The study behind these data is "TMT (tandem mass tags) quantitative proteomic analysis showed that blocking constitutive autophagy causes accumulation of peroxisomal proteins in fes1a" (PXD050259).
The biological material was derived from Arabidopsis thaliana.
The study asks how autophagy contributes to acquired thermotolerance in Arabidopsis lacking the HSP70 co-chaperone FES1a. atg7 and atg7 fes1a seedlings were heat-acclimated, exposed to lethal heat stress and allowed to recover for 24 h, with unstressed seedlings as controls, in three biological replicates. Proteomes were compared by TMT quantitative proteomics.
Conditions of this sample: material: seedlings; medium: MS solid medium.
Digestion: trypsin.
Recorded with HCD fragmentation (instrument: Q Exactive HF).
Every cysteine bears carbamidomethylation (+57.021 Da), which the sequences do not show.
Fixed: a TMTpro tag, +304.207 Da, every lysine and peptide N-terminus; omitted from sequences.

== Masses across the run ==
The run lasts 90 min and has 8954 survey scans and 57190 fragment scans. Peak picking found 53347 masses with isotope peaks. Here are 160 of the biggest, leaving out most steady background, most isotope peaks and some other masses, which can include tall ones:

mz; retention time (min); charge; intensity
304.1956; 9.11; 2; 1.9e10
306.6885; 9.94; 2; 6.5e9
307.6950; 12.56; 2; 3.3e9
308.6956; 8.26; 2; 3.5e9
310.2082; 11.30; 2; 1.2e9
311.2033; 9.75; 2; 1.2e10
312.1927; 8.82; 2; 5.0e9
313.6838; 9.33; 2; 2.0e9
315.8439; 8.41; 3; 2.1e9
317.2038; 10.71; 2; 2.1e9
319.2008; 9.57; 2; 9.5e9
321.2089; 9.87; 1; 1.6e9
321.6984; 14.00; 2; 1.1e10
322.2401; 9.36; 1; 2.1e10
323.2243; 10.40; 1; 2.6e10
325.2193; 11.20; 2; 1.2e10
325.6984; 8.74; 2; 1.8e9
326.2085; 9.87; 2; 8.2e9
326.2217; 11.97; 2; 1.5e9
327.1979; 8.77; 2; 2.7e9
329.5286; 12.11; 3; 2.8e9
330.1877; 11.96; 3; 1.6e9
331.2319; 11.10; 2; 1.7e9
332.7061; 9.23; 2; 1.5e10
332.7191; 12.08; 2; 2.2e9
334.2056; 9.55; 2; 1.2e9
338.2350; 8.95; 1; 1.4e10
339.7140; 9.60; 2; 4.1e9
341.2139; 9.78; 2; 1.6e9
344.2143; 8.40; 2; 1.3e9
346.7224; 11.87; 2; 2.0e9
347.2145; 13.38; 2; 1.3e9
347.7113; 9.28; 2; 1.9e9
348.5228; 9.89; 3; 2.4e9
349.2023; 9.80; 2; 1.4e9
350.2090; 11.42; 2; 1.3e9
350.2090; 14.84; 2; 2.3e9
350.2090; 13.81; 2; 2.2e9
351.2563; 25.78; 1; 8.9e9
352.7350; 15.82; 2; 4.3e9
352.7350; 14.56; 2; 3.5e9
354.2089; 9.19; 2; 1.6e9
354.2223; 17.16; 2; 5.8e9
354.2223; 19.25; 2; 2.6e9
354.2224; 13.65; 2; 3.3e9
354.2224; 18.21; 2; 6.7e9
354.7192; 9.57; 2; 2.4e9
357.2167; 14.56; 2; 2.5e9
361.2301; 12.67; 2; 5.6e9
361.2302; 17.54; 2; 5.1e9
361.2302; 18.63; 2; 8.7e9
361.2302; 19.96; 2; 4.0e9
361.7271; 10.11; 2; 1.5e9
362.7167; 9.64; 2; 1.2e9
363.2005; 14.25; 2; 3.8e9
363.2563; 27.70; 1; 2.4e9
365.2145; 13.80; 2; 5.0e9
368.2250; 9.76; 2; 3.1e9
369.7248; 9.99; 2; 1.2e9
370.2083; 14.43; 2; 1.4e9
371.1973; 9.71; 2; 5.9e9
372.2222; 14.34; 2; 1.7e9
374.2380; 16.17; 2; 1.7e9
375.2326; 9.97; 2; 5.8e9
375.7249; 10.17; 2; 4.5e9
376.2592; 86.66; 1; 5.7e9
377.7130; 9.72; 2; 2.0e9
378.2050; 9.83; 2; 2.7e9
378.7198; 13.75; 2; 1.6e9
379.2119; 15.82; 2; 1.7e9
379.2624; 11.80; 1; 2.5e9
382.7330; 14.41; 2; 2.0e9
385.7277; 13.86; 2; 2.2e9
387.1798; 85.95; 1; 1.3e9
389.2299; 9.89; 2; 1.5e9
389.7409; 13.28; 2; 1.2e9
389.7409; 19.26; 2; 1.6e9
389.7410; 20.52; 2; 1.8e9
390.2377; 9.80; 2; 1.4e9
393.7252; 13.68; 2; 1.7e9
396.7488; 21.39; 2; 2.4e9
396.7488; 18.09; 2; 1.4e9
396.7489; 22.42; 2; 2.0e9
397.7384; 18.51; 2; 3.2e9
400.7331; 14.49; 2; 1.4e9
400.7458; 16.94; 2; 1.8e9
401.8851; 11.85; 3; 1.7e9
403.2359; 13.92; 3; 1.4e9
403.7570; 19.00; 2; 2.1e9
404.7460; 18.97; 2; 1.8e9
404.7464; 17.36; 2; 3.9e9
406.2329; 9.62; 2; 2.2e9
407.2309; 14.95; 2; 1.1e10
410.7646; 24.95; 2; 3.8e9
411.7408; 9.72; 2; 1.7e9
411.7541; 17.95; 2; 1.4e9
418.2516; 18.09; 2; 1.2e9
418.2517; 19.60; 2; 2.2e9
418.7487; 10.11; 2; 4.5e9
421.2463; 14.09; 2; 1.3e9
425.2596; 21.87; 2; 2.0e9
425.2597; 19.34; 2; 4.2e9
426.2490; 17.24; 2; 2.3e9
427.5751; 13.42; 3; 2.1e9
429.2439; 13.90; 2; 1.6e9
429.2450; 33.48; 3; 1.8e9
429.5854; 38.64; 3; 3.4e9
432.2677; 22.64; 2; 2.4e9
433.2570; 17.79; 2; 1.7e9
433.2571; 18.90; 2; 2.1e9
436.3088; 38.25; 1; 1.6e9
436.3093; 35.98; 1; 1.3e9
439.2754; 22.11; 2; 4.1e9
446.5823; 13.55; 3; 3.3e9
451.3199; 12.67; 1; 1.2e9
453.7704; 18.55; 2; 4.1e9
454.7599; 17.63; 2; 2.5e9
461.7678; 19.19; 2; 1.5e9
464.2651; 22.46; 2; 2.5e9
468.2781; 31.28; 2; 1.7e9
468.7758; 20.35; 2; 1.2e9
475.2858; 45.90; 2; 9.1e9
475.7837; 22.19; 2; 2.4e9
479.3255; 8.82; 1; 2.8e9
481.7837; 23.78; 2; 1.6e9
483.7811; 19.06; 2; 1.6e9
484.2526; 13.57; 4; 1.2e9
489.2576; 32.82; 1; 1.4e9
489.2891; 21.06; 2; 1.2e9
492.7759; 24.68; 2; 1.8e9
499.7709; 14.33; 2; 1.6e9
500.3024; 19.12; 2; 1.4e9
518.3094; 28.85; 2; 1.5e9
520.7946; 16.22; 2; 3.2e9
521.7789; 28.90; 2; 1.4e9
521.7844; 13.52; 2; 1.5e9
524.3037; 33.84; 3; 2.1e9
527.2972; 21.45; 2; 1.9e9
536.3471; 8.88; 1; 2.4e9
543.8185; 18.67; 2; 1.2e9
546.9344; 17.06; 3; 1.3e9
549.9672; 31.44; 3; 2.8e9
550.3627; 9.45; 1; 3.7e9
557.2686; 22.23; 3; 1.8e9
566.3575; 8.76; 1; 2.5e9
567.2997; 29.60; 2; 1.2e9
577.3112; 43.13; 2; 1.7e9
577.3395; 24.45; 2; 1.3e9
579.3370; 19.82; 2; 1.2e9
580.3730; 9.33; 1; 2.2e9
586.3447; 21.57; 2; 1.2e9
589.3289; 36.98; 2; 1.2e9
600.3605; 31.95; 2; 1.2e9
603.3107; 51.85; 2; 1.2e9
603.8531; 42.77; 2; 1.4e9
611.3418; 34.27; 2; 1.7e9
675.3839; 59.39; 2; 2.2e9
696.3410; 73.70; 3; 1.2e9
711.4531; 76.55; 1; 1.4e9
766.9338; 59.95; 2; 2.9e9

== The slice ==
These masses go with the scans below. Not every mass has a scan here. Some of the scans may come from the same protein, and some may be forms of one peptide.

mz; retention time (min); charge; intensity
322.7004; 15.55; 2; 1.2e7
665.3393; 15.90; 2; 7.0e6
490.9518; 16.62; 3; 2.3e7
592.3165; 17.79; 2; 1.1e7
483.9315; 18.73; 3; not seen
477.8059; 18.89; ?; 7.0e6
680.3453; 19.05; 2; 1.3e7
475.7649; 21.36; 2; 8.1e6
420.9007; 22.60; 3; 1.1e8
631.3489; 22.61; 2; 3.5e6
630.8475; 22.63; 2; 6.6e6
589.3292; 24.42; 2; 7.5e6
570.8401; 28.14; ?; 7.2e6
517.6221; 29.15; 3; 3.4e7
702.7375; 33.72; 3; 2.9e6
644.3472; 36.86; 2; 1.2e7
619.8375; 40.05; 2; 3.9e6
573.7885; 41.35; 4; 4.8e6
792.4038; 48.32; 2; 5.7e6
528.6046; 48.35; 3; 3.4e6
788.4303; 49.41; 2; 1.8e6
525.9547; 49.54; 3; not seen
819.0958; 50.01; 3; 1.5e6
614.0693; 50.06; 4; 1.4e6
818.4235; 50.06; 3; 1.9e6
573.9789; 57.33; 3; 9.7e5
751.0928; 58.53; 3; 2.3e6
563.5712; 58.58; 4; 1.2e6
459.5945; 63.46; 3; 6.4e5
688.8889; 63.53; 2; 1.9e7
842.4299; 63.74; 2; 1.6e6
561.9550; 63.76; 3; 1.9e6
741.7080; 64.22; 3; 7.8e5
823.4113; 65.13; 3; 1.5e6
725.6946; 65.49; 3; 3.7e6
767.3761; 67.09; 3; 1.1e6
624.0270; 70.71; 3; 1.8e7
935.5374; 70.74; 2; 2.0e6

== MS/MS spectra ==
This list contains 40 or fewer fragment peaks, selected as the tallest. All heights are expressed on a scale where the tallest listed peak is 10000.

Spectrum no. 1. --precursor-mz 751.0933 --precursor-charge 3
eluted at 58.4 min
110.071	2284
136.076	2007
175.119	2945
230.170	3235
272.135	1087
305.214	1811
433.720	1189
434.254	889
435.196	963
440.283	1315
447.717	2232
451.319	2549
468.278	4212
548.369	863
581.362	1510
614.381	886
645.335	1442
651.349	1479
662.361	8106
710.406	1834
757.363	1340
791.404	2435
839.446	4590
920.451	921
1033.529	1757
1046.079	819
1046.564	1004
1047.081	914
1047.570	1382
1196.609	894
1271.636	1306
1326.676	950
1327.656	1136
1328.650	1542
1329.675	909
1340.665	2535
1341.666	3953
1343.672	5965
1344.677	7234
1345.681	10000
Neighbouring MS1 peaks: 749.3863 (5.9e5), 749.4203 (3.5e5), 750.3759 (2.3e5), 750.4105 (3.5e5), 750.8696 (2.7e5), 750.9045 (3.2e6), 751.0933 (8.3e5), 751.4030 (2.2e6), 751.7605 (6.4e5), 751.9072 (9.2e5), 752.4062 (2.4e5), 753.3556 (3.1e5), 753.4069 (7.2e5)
Candidates: {"EEAEKEIAEYK": "90%"}
Peak annotations: y1 at 451.32, y2 at 614.38, b1 at 434.25, b7-H2O(2+) at 710.41, imm Y at 136.08, cleaved tag at 305.21

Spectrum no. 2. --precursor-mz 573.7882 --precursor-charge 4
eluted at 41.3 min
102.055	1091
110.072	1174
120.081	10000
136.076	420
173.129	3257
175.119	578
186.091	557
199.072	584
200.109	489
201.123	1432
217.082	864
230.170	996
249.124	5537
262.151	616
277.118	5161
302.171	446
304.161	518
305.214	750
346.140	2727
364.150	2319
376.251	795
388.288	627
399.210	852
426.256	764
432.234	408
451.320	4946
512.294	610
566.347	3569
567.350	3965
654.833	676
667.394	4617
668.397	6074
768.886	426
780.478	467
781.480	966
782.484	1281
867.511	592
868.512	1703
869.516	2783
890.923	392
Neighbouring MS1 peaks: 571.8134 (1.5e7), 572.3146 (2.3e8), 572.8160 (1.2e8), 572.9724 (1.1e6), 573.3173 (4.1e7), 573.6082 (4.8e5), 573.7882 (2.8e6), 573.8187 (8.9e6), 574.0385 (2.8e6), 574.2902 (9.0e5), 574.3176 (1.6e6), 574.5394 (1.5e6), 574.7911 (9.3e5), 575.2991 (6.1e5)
Candidates: {"AFGNSNRQEIDEDLHSR": "75%", "anything else": "25%"}
Peak annotations: y1 at 175.12, y2 at 262.15, y3 at 399.21, y3(2+) at 200.11, y4 at 512.29, b1 at 376.25, b9(2+) at 654.83, b11(2+) at 768.89, b13(2+) at 890.92, imm E at 102.06, imm H at 110.07, imm F at 120.08, cleaved tag at 305.21

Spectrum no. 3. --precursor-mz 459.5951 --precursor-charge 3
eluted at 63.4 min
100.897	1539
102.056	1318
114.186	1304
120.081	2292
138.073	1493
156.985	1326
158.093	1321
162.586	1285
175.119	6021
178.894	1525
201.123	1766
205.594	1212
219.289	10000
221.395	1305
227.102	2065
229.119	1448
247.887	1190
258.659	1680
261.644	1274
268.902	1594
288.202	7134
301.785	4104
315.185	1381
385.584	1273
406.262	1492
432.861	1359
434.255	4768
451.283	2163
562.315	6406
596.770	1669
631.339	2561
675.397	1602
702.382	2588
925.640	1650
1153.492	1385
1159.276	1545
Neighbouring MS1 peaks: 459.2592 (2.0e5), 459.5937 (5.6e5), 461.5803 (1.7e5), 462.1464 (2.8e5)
Candidates: {"EQLADLDLR": "99%"}
Peak annotations: y1 at 175.12, y2 at 288.20, y4(2+) at 258.66, y5 at 631.34, y6 at 702.38, b1 at 434.26, b2 at 562.32, b3 at 675.40, y1-NH3 at 158.09, a1 at 406.26, internal-DL-CO at 201.12, internal-DL at 229.12, imm E at 102.06

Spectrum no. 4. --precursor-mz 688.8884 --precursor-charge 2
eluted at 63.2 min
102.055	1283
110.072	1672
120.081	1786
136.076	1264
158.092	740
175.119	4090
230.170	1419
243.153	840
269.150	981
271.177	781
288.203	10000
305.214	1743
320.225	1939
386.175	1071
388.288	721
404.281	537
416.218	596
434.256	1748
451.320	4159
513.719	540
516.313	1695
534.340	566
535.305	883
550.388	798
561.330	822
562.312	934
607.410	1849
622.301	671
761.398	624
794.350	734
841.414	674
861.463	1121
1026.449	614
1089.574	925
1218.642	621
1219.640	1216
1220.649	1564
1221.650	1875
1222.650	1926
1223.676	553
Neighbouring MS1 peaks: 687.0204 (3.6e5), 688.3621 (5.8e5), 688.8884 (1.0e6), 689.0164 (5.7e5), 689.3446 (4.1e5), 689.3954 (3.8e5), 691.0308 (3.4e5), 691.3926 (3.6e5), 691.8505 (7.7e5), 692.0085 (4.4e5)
The same neutral mass as scan 3, in a different charge state and at about the same time. Shared peaks include that scan's b1, b2, y1 and y2.
Candidates: {"EQLADLDLR": "99%"}
Peak annotations: y1 at 175.12, y2 at 288.20, y4 at 516.31, b1 at 434.26, b2 at 562.31, b5 at 861.46, b7 at 1089.57, y1-NH3 at 158.09, y2-NH3 at 271.18, imm E at 102.06, cleaved tag at 305.21

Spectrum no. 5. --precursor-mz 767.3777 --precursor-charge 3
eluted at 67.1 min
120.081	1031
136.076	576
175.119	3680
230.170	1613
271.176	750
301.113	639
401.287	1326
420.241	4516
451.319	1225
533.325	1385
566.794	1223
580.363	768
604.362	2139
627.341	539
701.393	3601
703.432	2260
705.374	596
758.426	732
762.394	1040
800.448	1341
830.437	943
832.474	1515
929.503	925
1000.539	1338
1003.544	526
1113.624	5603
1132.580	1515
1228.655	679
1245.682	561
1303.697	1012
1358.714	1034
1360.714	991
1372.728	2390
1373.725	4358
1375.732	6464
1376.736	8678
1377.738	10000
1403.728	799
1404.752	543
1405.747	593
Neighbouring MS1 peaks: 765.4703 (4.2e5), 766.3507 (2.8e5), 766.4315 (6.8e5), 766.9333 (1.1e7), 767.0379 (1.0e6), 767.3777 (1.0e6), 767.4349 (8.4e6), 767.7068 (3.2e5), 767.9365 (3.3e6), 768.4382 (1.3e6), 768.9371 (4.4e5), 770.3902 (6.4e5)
Candidates: {"DIGDGFDDTCVGYEK at M+1": "99%"}
Peak annotations: y1 at 451.32, y2 at 580.36, y4 at 800.45, b1 at 420.24, b2 at 533.33, b4 at 705.37, b5 at 762.39, imm F at 120.08, imm Y at 136.08

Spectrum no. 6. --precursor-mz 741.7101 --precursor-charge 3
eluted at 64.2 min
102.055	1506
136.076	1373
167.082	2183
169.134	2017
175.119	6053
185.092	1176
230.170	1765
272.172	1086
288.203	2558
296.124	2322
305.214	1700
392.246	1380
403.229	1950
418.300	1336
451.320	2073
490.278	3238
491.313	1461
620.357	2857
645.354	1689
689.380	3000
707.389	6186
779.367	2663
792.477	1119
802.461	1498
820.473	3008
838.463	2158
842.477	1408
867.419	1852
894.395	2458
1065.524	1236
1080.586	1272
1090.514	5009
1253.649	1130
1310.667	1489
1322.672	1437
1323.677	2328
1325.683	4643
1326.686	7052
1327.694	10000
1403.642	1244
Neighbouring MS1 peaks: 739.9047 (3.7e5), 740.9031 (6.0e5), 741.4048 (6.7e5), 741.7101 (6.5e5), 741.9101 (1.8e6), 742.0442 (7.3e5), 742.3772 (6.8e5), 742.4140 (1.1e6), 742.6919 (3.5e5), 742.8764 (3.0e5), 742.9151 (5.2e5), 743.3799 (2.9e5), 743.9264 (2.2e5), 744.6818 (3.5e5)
Candidates: {"SVESLPSEPVDSSDFAPR": "99%"}
Peak annotations: y1 at 175.12, y2 at 272.17, y4 at 490.28, y7 at 779.37, y8 at 894.40, y10 at 1090.51, y13 at 1403.64, b1 at 392.25, b2 at 491.31, b3 at 620.36, b4 at 707.39, b5 at 820.47, b4-H2O at 689.38, b5-H2O at 802.46, a5 at 792.48, internal-PS-H2O at 167.08, internal-PS at 185.09, imm E at 102.06, cleaved tag at 305.21

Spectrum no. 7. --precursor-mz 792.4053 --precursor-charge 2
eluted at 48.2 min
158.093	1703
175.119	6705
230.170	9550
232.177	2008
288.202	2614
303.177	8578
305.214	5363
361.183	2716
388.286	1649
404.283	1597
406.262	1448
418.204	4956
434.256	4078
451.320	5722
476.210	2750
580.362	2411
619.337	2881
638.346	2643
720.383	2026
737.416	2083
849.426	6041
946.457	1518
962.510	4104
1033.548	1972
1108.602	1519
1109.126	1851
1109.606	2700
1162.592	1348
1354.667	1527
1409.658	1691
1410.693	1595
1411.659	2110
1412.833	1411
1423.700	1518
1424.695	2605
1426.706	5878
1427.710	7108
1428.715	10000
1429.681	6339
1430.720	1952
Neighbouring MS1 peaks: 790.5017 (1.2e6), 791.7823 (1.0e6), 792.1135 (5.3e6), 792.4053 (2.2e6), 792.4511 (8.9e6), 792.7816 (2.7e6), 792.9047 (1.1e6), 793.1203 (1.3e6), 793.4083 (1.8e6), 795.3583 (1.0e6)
Candidates: {"GFEVVQSDDAGR": "90%"}
Peak annotations: y1 at 175.12, y3 at 303.18, y4 at 418.20, y9 at 946.46, b3 at 638.35, b4 at 737.42, y1-NH3 at 158.09, cleaved tag at 305.21
Further peaks fit a co-eluting peptide: EGQTEIAEAEKEK/3 at m/z 792.11, with y1 at 451.32, y2 at 580.36, b3 at 619.34, b4 at 720.38, b5 at 849.43, b6 at 962.51, b7 at 1033.55, b8 at 1162.59

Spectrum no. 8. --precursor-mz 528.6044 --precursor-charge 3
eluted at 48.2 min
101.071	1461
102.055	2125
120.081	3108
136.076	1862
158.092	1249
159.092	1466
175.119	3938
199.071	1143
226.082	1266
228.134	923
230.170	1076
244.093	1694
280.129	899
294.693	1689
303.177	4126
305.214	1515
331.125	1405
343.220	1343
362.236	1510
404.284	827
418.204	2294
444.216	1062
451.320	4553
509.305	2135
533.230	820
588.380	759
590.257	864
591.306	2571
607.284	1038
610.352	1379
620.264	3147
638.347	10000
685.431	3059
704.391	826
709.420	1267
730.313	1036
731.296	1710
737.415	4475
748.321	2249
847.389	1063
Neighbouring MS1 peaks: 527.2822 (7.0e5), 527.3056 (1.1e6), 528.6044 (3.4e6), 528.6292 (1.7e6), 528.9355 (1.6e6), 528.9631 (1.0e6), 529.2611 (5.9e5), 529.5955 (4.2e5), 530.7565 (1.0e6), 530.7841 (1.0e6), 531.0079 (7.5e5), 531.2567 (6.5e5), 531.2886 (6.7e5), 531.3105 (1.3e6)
Same neutral mass as scan 7, in a different charge state and at about the same time. Recurring here: that scan's b3, b4, y1, y3 and y4.
Candidates: {"GFEVVQSDDAGR": "99%"}
Peak annotations: y1 at 175.12, y3 at 303.18, y4 at 418.20, y5 at 533.23, y6 at 620.26, y7 at 748.32, y8 at 847.39, b1 at 362.24, b2 at 509.31, b3 at 638.35, b4 at 737.42, y1-NH3 at 158.09, y7-H2O at 730.31, y7-NH3 at 731.30, a3 at 610.35, a4 at 709.42, internal-VQ at 228.13, internal-DAG at 244.09, internal-QSD at 331.13, imm Q at 101.07, imm E at 102.06, imm F at 120.08, cleaved tag at 305.21

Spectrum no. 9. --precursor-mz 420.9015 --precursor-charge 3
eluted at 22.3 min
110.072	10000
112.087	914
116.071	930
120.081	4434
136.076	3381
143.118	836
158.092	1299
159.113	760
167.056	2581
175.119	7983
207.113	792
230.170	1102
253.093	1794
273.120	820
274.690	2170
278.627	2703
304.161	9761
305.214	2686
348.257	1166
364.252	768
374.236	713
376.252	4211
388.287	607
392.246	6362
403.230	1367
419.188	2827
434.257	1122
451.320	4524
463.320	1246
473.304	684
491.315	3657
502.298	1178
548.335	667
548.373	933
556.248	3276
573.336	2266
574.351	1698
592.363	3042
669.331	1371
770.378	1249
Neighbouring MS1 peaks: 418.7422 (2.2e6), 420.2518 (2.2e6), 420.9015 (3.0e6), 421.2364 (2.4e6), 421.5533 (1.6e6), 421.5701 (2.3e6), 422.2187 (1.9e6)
Candidates: {"SVTLHDER": "99%"}
Peak annotations: y1 at 175.12, y2 at 304.16, y3 at 419.19, y4 at 556.25, y4(2+) at 278.63, y5 at 669.33, y6 at 770.38, b1 at 392.25, b2 at 491.32, b3 at 592.36, y1-NH3 at 158.09, b2-H2O at 473.30, b3-H2O at 574.35, a1 at 364.25, a2 at 463.32, internal-HD at 253.09, imm H at 110.07, imm R-NH3 at 112.09, cleaved tag at 305.21

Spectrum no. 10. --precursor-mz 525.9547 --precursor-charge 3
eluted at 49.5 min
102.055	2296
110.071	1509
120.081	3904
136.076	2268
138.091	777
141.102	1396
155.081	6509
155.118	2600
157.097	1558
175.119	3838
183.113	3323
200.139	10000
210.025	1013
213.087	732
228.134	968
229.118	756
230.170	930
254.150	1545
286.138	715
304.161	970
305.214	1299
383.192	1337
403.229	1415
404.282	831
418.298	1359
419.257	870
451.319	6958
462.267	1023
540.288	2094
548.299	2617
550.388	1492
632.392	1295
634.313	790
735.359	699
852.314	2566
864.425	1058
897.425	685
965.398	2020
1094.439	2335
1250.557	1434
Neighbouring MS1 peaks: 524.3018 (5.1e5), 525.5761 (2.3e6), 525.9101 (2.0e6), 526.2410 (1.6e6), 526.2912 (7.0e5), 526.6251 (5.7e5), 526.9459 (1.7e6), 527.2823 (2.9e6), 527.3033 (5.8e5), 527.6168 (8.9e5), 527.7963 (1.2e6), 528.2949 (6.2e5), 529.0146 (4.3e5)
Candidates: {"NEFSDEVK": "99%"}
Peak annotations: y1 at 451.32, y2 at 550.39, b1 at 419.26, b2 at 548.30, b5 at 897.43, imm E at 102.06, imm F at 120.08, cleaved tag at 305.21
Further peaks fit a co-eluting peptide: IVDPDTGDSLSR/3 at m/z 526.95, with y1 at 175.12, y4 at 462.27, b3 at 632.39, y6 at 634.31, y7 at 735.36

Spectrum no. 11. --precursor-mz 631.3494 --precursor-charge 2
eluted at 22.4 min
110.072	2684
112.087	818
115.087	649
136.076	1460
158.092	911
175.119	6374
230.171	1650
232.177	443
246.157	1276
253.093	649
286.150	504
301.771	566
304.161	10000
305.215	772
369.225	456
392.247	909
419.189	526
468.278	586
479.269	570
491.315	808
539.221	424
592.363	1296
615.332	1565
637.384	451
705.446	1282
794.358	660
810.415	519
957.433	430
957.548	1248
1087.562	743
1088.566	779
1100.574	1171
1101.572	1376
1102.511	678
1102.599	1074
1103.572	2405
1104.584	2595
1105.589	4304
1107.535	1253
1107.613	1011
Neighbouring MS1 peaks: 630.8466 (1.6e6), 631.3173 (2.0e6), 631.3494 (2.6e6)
Candidates: {"SVTLHDER at M+1": "99%"}
Peak annotations: y1 at 175.12, y2 at 304.16, y3 at 419.19, b1 at 392.25, b2 at 491.32, b3 at 592.36, b4 at 705.45, b6(2+) at 479.27, y1-NH3 at 158.09, y2-H2O at 286.15, y4-NH3 at 539.22, internal-HD at 253.09, imm H at 110.07, imm R-NH3 at 112.09, cleaved tag at 305.22

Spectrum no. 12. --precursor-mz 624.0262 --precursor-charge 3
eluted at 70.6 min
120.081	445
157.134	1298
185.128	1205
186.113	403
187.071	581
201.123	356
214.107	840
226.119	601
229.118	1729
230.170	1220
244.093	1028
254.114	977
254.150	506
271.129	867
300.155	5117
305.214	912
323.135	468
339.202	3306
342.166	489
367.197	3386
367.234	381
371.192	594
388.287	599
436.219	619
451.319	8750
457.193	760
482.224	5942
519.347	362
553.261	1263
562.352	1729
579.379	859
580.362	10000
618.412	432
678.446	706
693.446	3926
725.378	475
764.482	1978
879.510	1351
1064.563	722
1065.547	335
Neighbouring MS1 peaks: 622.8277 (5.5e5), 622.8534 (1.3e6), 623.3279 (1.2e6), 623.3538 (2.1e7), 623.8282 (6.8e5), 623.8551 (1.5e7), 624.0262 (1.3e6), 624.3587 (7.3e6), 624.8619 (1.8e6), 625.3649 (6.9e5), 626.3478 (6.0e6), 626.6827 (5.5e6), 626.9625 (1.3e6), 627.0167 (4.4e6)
Candidates: {"LTVTDDDIIEK": "99%"}
Peak annotations: y1 at 451.32, y2 at 580.36, y3 at 693.45, b2 at 519.35, b3 at 618.41, y2-H2O at 562.35, cleaved tag at 305.21

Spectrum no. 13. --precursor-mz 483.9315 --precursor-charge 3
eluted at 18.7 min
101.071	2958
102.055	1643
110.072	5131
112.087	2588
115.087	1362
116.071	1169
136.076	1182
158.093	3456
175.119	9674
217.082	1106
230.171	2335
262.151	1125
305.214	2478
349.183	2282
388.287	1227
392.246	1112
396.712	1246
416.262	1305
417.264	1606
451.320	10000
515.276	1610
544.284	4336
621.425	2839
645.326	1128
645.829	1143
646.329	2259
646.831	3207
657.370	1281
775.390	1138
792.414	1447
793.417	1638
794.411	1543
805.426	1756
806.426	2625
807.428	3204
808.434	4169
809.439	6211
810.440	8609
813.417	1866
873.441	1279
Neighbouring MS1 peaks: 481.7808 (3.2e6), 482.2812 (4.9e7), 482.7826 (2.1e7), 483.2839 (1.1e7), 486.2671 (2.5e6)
Candidates: {"DRSELPSQGR at M+1": "99%"}
Peak annotations: y1 at 175.12, y5 at 544.28, y6 at 657.37, y8 at 873.44, y9(2+) at 515.28, b4 at 792.41, b4(2+) at 396.71, y1-NH3 at 158.09, b4-NH3 at 775.39, a1 at 392.25, imm Q at 101.07, imm E at 102.06, imm R-NH3 at 112.09, cleaved tag at 305.21, b4+i at 793.42

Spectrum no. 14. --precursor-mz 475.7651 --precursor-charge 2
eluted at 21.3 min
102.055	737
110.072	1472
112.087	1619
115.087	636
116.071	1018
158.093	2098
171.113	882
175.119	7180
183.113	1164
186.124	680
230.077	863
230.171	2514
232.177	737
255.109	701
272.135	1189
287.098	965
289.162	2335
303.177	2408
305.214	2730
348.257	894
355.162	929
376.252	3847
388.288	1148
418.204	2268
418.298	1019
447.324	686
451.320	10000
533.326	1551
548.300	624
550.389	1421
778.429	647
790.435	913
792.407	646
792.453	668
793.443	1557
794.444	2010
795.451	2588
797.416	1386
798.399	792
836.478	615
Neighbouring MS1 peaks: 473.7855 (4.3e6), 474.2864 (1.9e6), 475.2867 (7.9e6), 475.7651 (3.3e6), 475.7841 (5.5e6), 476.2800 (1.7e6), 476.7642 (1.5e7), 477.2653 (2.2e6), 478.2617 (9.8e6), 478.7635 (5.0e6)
Candidates: unidentified

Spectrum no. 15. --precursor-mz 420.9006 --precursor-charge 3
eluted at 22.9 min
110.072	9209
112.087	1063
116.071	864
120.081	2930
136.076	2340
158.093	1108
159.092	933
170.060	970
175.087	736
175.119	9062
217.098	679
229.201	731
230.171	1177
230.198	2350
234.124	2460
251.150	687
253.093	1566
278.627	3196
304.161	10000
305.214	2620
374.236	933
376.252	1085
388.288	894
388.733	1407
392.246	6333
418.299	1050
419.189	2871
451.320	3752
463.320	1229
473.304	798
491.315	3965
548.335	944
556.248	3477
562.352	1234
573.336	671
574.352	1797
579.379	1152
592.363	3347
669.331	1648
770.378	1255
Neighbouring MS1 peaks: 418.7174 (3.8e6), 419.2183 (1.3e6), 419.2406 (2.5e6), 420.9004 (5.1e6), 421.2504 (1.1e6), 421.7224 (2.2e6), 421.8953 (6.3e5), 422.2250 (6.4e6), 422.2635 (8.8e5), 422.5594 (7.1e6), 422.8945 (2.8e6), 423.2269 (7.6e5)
The same precursor as scan 9. Recurring here: scan 9's b3, y1, y2, y3, y4, y4(2+), y5 and y6.
Candidates: {"SVTLHDER": "99%"}
Peak annotations: y1 at 175.12, y2 at 304.16, y3 at 419.19, y4 at 556.25, y4(2+) at 278.63, y5 at 669.33, y6 at 770.38, b1 at 392.25, b2 at 491.32, b3 at 592.36, y1-NH3 at 158.09, b2-H2O at 473.30, b3-H2O at 574.35, a2 at 463.32, internal-LH at 251.15, internal-HD at 253.09, imm H at 110.07, imm R-NH3 at 112.09, cleaved tag at 305.21

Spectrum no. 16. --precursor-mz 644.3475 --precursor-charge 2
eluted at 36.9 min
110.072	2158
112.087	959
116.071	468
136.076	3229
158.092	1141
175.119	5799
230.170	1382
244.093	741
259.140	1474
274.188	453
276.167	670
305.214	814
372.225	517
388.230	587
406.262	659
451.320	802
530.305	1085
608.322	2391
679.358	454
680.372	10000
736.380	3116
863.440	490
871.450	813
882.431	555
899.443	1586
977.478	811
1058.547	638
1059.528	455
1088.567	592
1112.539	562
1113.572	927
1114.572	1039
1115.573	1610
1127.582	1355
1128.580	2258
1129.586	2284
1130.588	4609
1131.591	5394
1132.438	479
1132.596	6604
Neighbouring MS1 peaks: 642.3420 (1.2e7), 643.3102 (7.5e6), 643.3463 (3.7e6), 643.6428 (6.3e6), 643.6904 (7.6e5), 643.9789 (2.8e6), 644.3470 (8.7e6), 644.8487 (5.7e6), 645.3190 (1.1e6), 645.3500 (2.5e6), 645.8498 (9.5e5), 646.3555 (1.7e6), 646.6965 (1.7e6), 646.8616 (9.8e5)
Candidates: {"TSDAGYLTR": "99%"}
Peak annotations: y1 at 175.12, y2 at 276.17, y6 at 680.37, y8 at 882.43, b1 at 406.26, b3 at 608.32, b4 at 679.36, b5 at 736.38, b6 at 899.44, b8 at 1113.57, y1-NH3 at 158.09, y2-NH3 at 259.14, y3-NH3 at 372.23, a6 at 871.45, internal-DAG at 244.09, imm R-NH3 at 112.09, imm Y at 136.08, cleaved tag at 305.21, b8+i at 1114.57

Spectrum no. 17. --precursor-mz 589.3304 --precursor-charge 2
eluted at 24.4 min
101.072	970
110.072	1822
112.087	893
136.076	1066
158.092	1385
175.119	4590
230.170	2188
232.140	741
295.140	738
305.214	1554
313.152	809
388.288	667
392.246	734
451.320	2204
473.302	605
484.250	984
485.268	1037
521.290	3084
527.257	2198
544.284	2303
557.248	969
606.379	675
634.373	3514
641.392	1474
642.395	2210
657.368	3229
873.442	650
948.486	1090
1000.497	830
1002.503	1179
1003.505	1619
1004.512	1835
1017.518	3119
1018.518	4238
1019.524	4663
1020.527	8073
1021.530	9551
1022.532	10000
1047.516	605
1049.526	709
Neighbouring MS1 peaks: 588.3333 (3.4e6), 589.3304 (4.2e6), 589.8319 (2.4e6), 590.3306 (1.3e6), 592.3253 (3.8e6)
Candidates: {"SELPSQGR": "85%", "anything else": "15%"}
Peak annotations: y1 at 175.12, y2 at 232.14, y5 at 544.28, y6 at 657.37, b1 at 392.25, b2 at 521.29, b3 at 634.37, y1-NH3 at 158.09, y5-NH3 at 527.26, a3 at 606.38, internal-PSQ-H2O at 295.14, internal-PSQ at 313.15, imm Q at 101.07, imm R-NH3 at 112.09, cleaved tag at 305.21

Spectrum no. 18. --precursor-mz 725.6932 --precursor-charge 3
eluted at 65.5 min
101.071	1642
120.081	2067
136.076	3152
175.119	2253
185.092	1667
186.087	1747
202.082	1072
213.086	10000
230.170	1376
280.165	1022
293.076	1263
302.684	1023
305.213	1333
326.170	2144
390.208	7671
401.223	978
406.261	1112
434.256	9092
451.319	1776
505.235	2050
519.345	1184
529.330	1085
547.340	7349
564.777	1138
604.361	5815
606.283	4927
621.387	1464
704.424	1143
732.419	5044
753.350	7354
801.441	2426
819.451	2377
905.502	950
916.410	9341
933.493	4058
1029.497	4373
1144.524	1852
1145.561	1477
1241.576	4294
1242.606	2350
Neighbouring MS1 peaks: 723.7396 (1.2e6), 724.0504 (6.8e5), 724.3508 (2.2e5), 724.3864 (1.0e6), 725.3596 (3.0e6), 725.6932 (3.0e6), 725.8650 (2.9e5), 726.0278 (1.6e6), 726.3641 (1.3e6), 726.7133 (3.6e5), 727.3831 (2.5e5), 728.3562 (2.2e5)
Candidates: {"EIGQSNPDIYFTDSAGR at M+1": "99%"}
Peak annotations: y1 at 175.12, y4 at 390.21, y5 at 505.24, y6 at 606.28, y7 at 753.35, y8 at 916.41, y9 at 1029.50, y10 at 1144.52, y11 at 1241.58, b1 at 434.26, b2 at 547.34, b3 at 604.36, b4 at 732.42, b5 at 819.45, b6 at 933.49, b2-H2O at 529.33, b5-H2O at 801.44, a1 at 406.26, a2 at 519.35, a4 at 704.42, a6 at 905.50, internal-PD-CO at 185.09, internal-GQ at 186.09, internal-SN at 202.08, internal-PD at 213.09, internal-PDI at 326.17, imm Q at 101.07, imm F at 120.08, imm Y at 136.08, cleaved tag at 305.21

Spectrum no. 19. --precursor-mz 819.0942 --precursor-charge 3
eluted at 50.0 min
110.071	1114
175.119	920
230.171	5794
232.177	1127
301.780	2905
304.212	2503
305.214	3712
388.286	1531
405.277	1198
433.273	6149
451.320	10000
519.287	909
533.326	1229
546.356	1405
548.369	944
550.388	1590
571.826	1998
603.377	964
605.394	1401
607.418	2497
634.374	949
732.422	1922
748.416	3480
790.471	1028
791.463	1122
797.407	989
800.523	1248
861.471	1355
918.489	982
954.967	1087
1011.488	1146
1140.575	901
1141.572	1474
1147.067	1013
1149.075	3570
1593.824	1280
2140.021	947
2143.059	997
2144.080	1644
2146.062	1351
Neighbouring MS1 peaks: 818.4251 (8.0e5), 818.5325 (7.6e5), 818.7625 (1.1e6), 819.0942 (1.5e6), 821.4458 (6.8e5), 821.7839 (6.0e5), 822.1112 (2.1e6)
Candidates: {"QLGEEGPTGNEWEDRK at M+2": "75%", "QLGEEGPTGN(+0.98)EWEDRK at M+1": "25%"}
Peak annotations, taking the likeliest candidate: y1 at 451.32, y2 at 607.42, y2(2+) at 304.21, y5(2+) at 519.29, b1 at 433.27, b2 at 546.36, b3 at 603.38, b4 at 732.42, b5 at 861.47, b6 at 918.49, a1 at 405.28, cleaved tag at 305.21

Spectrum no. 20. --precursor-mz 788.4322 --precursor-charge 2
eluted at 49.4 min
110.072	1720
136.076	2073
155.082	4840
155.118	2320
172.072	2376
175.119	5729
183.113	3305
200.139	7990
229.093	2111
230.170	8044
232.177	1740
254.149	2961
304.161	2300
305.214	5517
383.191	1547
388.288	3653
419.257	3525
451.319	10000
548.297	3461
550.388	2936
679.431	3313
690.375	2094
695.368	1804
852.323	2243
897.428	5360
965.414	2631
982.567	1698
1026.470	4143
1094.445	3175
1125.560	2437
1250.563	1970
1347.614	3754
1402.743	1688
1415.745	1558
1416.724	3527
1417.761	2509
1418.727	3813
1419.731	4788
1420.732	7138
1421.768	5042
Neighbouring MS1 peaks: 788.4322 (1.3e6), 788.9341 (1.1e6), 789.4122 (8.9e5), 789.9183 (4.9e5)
Same neutral mass as scan 10, in a different charge state and at about the same time. Shared peaks include that scan's b1, b2, b5, y1 and y2.
Candidates: {"NEFSDEVK": "99%"}
Peak annotations: y1 at 451.32, y2 at 550.39, y3 at 679.43, b1 at 419.26, b2 at 548.30, b3 at 695.37, b5 at 897.43, b6 at 1026.47, cleaved tag at 305.21

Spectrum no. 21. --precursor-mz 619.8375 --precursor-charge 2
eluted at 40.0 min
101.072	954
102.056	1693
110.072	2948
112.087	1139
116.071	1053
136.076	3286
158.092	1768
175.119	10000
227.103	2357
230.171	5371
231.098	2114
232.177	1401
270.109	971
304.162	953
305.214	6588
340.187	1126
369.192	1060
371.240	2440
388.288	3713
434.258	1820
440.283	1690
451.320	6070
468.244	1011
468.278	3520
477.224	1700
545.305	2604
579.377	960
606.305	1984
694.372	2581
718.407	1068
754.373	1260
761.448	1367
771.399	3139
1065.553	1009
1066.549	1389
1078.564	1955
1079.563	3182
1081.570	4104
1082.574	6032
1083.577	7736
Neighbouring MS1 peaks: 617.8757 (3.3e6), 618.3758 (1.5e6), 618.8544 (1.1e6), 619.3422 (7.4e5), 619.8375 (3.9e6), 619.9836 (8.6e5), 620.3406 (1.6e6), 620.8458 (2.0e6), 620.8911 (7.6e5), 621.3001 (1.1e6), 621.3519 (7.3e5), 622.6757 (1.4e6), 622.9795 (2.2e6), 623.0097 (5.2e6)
Candidates: {"YPEIQER": "60%", "anything else": "40%"}
Peak annotations: y1 at 175.12, y2 at 304.16, y4 at 545.31, y6 at 771.40, b1 at 468.28, b3 at 694.37, y1-NH3 at 158.09, y6-NH3 at 754.37, a1 at 440.28, internal-PEI at 340.19, internal-PEIQ at 468.24, imm Q at 101.07, imm E at 102.06, imm R-NH3 at 112.09, imm Y at 136.08, cleaved tag at 305.21

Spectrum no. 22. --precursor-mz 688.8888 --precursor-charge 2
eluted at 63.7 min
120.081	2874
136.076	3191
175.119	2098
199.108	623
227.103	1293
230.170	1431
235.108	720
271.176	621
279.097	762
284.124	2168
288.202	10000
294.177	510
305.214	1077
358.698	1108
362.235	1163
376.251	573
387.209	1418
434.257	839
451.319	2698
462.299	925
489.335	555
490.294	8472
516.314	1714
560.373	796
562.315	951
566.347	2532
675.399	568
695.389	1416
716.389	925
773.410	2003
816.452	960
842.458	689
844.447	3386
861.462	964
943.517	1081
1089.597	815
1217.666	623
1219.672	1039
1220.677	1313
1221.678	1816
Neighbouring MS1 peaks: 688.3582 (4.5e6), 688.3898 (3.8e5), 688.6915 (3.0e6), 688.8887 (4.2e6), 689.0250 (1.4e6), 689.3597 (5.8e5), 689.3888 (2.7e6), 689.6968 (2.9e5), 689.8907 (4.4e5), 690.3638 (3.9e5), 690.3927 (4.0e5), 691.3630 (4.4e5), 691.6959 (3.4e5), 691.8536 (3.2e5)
Same neutral mass as scan 3, in a different charge state and at about the same time. The peaks in common include scan 3's b1, b2, b3, y1 and y2.
Candidates: {"EQLADLDLR": "99%"}
Peak annotations: y1 at 175.12, y2 at 288.20, y4 at 516.31, y8 at 943.52, b1 at 434.26, b2 at 562.32, b3 at 675.40, b5 at 861.46, y2-NH3 at 271.18, cleaved tag at 305.21
Further peaks fit a co-eluting peptide: GQPEGAVYDFEDK/3 at m/z 688.36, with y1 at 451.32, b2 at 490.29, y2 at 566.35, y3 at 695.39, b4 at 716.39, b5 at 773.41, y4 at 842.46, b6 at 844.45

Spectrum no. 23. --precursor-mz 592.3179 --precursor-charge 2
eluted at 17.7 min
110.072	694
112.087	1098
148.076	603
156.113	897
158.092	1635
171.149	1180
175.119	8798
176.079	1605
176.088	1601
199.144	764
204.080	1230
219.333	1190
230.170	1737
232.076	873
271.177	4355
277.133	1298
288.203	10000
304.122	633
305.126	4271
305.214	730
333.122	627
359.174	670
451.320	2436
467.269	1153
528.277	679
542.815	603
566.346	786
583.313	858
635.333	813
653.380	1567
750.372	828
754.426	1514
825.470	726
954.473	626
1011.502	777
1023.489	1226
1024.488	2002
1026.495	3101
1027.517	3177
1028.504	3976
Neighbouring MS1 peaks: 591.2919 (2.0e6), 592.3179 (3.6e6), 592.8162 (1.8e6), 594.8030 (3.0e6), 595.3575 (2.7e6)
Candidates: {"ENSISSSR": "55%", "anything else": "45%"}
Peak annotations: y1 at 175.12, y7 at 750.37, b3 at 635.33, y1-NH3 at 158.09, parent-H2O(2+) at 583.31, imm R-NH3 at 112.09, cleaved tag at 305.21

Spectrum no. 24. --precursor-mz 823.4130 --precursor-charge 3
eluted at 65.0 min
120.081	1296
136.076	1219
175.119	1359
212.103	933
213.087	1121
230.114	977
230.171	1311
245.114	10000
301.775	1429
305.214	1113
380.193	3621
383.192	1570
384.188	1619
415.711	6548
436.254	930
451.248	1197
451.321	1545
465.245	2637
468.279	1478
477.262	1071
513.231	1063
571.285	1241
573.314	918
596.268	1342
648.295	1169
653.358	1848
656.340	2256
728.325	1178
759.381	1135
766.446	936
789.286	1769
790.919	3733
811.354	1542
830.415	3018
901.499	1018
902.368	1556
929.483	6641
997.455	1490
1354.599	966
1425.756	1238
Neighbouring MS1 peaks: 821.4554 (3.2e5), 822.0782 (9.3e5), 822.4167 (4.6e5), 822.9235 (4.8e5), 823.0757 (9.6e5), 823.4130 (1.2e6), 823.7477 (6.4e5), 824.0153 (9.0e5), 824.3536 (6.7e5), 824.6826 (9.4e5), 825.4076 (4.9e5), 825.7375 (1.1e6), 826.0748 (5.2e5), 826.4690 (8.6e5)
Candidates: {"MHGEAVPDLGLAPGTQETNPE at M+1": "85%", "anything else": "15%"}
Peak annotations: y2 at 245.11, b1 at 436.25, b2 at 573.31, b4 at 759.38, b4(2+) at 380.19, b5 at 830.42, b5(2+) at 415.71, b6 at 929.48, b6(2+) at 465.25, b8(2+) at 571.29, b10(2+) at 656.34, internal-NP at 212.10, internal-PD at 213.09, internal-TQ at 230.11, internal-AVPD at 383.19, internal-PGTQ at 384.19, internal-PGTQE at 513.23, cleaved tag at 305.21

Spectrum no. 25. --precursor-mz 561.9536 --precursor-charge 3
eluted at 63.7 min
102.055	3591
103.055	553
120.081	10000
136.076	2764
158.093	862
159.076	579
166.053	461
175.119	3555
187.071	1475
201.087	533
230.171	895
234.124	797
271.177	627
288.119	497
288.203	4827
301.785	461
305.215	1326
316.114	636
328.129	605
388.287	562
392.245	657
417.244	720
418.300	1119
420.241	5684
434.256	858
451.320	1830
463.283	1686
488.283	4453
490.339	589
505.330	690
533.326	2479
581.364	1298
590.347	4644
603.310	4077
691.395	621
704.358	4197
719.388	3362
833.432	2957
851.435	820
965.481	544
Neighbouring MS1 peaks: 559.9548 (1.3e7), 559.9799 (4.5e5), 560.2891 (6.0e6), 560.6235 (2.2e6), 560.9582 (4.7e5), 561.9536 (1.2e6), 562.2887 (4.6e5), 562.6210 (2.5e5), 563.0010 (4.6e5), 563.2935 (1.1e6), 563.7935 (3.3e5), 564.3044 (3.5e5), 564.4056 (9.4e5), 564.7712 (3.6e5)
Candidates: {"DLGENFTDAEIR": "99%"}
Peak annotations: y1 at 175.12, y2 at 288.20, y3 at 417.24, y4 at 488.28, y5 at 603.31, y6 at 704.36, b1 at 420.24, b2 at 533.33, b3 at 590.35, b4 at 719.39, b5 at 833.43, y1-NH3 at 158.09, y2-NH3 at 271.18, a1 at 392.25, a2 at 505.33, a4 at 691.40, internal-GE-CO at 159.08, internal-GE at 187.07, internal-AE at 201.09, internal-TDA at 288.12, internal-DAE at 316.11, imm E at 102.06, imm F at 120.08, cleaved tag at 305.22

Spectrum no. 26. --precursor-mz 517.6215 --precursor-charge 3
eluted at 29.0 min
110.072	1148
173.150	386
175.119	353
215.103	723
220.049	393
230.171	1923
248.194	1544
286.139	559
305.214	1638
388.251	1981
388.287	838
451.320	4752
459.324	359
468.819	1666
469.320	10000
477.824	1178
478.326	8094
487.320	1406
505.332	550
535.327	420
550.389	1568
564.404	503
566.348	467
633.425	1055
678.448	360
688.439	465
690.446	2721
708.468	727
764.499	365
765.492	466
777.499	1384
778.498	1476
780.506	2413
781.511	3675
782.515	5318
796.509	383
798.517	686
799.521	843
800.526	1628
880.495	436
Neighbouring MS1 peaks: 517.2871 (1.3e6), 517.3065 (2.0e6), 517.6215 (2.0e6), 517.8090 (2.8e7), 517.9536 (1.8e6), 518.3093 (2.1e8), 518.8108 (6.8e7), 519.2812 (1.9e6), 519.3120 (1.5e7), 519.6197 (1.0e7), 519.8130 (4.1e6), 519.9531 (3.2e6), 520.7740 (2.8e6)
Candidates: {"AIDDAGHDK at M+1": "30%", "anything else": "70%"}
Peak annotations: y1 at 451.32, y2 at 566.35, imm H at 110.07, cleaved tag at 305.21

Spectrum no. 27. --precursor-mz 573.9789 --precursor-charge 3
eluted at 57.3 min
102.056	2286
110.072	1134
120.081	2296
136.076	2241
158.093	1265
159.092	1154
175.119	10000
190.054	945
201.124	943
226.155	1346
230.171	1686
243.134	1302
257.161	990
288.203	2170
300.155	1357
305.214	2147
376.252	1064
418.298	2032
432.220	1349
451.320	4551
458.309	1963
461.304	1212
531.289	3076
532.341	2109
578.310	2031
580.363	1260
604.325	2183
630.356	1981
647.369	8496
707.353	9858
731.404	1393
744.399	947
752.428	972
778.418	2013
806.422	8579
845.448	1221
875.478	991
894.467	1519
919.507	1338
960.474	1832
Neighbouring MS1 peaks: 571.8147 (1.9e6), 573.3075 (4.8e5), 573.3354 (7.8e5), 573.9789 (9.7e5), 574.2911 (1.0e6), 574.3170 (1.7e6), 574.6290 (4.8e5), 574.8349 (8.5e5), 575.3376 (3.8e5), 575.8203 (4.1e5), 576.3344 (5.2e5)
Candidates: {"LNDIDTNVVQER": "99%"}
Peak annotations: y1 at 175.12, y3 at 432.22, y4 at 531.29, y5 at 630.36, y6 at 744.40, y7 at 845.45, y8 at 960.47, b1 at 418.30, b2 at 532.34, b3 at 647.37, b5 at 875.48, y1-NH3 at 158.09, imm E at 102.06, cleaved tag at 305.21

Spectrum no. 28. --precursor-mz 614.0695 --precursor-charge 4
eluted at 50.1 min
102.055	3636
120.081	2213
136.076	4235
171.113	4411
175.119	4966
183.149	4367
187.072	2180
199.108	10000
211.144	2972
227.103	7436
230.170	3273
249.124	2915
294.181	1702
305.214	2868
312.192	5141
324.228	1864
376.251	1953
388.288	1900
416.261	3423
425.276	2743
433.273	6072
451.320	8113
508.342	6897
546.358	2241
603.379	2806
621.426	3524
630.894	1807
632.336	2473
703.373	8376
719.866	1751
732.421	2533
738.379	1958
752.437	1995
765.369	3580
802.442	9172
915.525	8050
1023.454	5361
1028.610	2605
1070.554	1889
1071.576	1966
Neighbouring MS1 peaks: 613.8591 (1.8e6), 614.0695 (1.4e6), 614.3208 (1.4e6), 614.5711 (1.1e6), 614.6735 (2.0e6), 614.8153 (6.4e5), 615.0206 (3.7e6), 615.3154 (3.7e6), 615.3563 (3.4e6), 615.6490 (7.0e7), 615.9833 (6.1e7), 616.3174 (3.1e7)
Candidates: {"QLGEEGPTGNEWEDRK": "90%"}
Peak annotations: y1 at 451.32, y9(2+) at 719.87, b1 at 433.27, b2 at 546.36, b3 at 603.38, b4 at 732.42, imm E at 102.06, cleaved tag at 305.21

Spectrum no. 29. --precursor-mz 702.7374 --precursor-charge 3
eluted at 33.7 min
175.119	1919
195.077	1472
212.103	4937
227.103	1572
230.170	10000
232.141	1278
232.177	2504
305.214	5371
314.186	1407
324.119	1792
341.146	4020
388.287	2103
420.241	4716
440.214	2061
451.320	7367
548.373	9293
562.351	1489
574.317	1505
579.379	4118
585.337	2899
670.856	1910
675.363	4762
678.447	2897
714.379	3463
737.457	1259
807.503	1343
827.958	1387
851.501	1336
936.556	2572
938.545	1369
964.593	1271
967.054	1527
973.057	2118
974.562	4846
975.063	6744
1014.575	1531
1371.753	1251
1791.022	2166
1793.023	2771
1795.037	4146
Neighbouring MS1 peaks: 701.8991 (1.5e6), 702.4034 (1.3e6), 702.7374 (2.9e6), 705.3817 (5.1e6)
Candidates: {"DTTKDEEVQK at M+1": "99%"}
Peak annotations: y1 at 451.32, y2 at 579.38, y3 at 678.45, b1 at 420.24, b5(2+) at 585.34, b7(2+) at 714.38, y2-NH3 at 562.35, cleaved tag at 305.21

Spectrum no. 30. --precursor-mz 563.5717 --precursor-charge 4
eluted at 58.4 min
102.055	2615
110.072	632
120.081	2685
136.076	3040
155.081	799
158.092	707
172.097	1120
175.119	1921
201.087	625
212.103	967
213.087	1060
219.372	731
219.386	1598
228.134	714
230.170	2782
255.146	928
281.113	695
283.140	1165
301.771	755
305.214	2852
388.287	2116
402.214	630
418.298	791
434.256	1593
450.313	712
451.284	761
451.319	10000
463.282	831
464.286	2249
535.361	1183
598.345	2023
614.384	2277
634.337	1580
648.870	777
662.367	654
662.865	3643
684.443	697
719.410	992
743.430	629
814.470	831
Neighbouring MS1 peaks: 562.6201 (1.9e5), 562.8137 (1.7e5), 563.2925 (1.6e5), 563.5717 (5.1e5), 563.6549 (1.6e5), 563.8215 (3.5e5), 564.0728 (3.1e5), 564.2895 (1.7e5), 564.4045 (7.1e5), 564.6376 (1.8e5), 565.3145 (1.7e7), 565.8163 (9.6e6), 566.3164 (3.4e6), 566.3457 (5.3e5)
Same neutral mass as scan 1, at another charge and at about the same time. The peaks in common include that scan's b1, y1 and y2.
Candidates: {"EEAEKEIAEYK": "99%"}
Peak annotations: y1 at 451.32, y2 at 614.38, y3 at 743.43, y4 at 814.47, b1 at 434.26, b3 at 634.34, b5(2+) at 598.35, b6(2+) at 662.87, b7(2+) at 719.41, internal-EA at 201.09, imm E at 102.06, imm Y at 136.08, cleaved tag at 305.21

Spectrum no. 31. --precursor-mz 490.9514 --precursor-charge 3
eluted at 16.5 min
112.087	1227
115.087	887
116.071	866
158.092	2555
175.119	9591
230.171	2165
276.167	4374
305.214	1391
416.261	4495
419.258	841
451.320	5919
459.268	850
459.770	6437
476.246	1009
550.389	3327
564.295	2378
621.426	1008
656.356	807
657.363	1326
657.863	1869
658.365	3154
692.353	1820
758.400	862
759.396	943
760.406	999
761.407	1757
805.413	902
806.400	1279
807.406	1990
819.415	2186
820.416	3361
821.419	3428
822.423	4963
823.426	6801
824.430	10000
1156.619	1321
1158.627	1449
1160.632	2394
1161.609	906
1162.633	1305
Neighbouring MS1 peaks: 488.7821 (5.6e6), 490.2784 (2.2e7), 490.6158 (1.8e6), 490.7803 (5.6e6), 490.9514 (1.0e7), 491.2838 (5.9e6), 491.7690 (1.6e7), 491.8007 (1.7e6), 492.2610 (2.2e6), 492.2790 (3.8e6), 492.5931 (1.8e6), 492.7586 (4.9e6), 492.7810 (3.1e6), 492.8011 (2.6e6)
Candidates: {"EKEAETR": "60%", "EEKEATR": "10%", "anything else": "30%"}
Peak annotations, taking the likeliest candidate: y1 at 175.12, y2 at 276.17, y4 at 476.25, y1-NH3 at 158.09, imm R-NH3 at 112.09, cleaved tag at 305.21

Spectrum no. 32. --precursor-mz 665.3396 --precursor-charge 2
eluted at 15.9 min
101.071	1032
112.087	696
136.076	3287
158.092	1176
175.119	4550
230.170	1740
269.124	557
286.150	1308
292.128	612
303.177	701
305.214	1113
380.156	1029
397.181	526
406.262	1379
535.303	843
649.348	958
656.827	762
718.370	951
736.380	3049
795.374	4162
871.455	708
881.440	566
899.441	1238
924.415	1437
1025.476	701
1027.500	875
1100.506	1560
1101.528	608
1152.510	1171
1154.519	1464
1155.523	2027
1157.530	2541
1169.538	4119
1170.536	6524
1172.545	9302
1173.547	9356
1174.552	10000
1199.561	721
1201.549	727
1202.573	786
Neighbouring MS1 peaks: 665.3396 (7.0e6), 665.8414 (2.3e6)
Candidates: {"TEGGSYQQR": "99%"}
Peak annotations: y1 at 175.12, y2 at 303.18, y7 at 795.37, y8 at 924.42, b1 at 406.26, b2 at 535.30, b4 at 649.35, b5 at 736.38, b6 at 899.44, b7 at 1027.50, y1-NH3 at 158.09, y2-NH3 at 286.15, b5-H2O at 718.37, b6-H2O at 881.44, parent-NH3(2+) at 656.83, imm Q at 101.07, imm R-NH3 at 112.09, imm Y at 136.08, cleaved tag at 305.21

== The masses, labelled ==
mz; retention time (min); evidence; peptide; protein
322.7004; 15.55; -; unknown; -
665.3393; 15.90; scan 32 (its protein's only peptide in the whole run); TEGGSYQQR; Uncharacterized protein (A0A654EUS8) (rests on one peptide)
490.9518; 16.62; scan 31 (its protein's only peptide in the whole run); EKEAETR (uncertain); TH1, if the peptide is right (rests on one peptide)
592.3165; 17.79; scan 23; ENSISSSR (uncertain); At2g02160, if the peptide is right
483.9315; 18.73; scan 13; DRSELPSQGR at M+1; At2g02160
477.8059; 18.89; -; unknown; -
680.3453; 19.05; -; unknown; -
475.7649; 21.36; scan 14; unknown; -
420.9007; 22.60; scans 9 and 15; SVTLHDER; UBA1
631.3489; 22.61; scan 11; SVTLHDER at M+1; UBA1
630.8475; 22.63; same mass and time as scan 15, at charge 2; SVTLHDER; UBA1
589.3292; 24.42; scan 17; SELPSQGR; At2g02160
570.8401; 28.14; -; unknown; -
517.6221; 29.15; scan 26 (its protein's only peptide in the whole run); AIDDAGHDK at M+1 (only a guess); Metalloenzyme domain-containing protein (A0A384LE61), if the peptide is right (rests on one peptide)
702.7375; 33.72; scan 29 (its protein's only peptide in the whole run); DTTKDEEVQK at M+1; HXK1 (rests on one peptide)
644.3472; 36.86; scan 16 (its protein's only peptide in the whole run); TSDAGYLTR; rpoC2 (rests on one peptide)
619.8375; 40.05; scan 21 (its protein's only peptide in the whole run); YPEIQER (uncertain); CYP89A2, if the peptide is right (rests on one peptide)
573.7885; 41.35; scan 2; AFGNSNRQEIDEDLHSR (uncertain); UBA1, if the peptide is right
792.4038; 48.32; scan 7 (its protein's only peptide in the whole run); GFEVVQSDDAGR; F28C11.8 (Q9LQD2) (rests on one peptide)
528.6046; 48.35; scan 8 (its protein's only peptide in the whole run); GFEVVQSDDAGR; F28C11.8 (Q9LQD2) (rests on one peptide)
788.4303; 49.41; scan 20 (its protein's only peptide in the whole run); NEFSDEVK; ABC1 (rests on one peptide)
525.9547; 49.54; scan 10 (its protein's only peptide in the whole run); NEFSDEVK; ABC1 (rests on one peptide)
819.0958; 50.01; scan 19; QLGEEGPTGNEWEDRK at M+2 (uncertain); rpoC1
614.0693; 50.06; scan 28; QLGEEGPTGNEWEDRK; rpoC1
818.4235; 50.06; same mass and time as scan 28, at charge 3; QLGEEGPTGNEWEDRK; rpoC1
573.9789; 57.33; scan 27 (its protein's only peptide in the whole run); LNDIDTNVVQER; hypothetical protein (A0A7G2E850) (rests on one peptide)
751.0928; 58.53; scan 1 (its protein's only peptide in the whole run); EEAEKEIAEYK; VHA-G1 (rests on one peptide)
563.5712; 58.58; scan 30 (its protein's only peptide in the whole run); EEAEKEIAEYK; VHA-G1 (rests on one peptide)
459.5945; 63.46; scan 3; EQLADLDLR; rpoC1
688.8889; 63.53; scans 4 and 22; EQLADLDLR; rpoC1
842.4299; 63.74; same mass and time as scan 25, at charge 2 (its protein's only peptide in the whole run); DLGENFTDAEIR; CML20 (rests on one peptide)
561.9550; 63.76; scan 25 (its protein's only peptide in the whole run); DLGENFTDAEIR; CML20 (rests on one peptide)
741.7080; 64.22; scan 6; SVESLPSEPVDSSDFAPR; UBA1
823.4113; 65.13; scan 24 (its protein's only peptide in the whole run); MHGEAVPDLGLAPGTQETNPE at M+1; BAM2 (rests on one peptide)
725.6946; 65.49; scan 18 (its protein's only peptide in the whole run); EIGQSNPDIYFTDSAGR at M+1; BAM2 (rests on one peptide)
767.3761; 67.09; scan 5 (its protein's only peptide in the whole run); DIGDGFDDTCVGYEK at M+1; T7N22.8 (rests on one peptide)
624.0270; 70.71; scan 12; LTVTDDDIIEK; UBA1
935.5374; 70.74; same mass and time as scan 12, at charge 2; LTVTDDDIIEK; UBA1

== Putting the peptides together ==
- Scans 3, 4, 19, 22 and 28: 2 peptides of DNA-directed RNA polymerase subunit beta' (rpoC1, P56763). These scans cover residues 201-209 and 221-236 of its 680 residues.
- Scans 6, 9, 11, 12 and 15: 3 peptides of Ubiquitin-activating enzyme E1 1 (UBA1, P93028). These scans cover residues 121-128, 454-471 and 524-534 of its 1080 residues. Scan 2 may belong here too.
- Scans 13 and 17: 2 peptides of Zinc finger CCCH domain-containing protein 17 (At2g02160, Q9ZUM0). These scans cover residues 442-451 of its 669 residues. Scan 23 may belong here too.
- Scans 18 and 24: 2 peptides of Beta-amylase 2, chloroplastic (BAM2, O65258). These scans cover residues 196-212 and 522-542 of its 542 residues.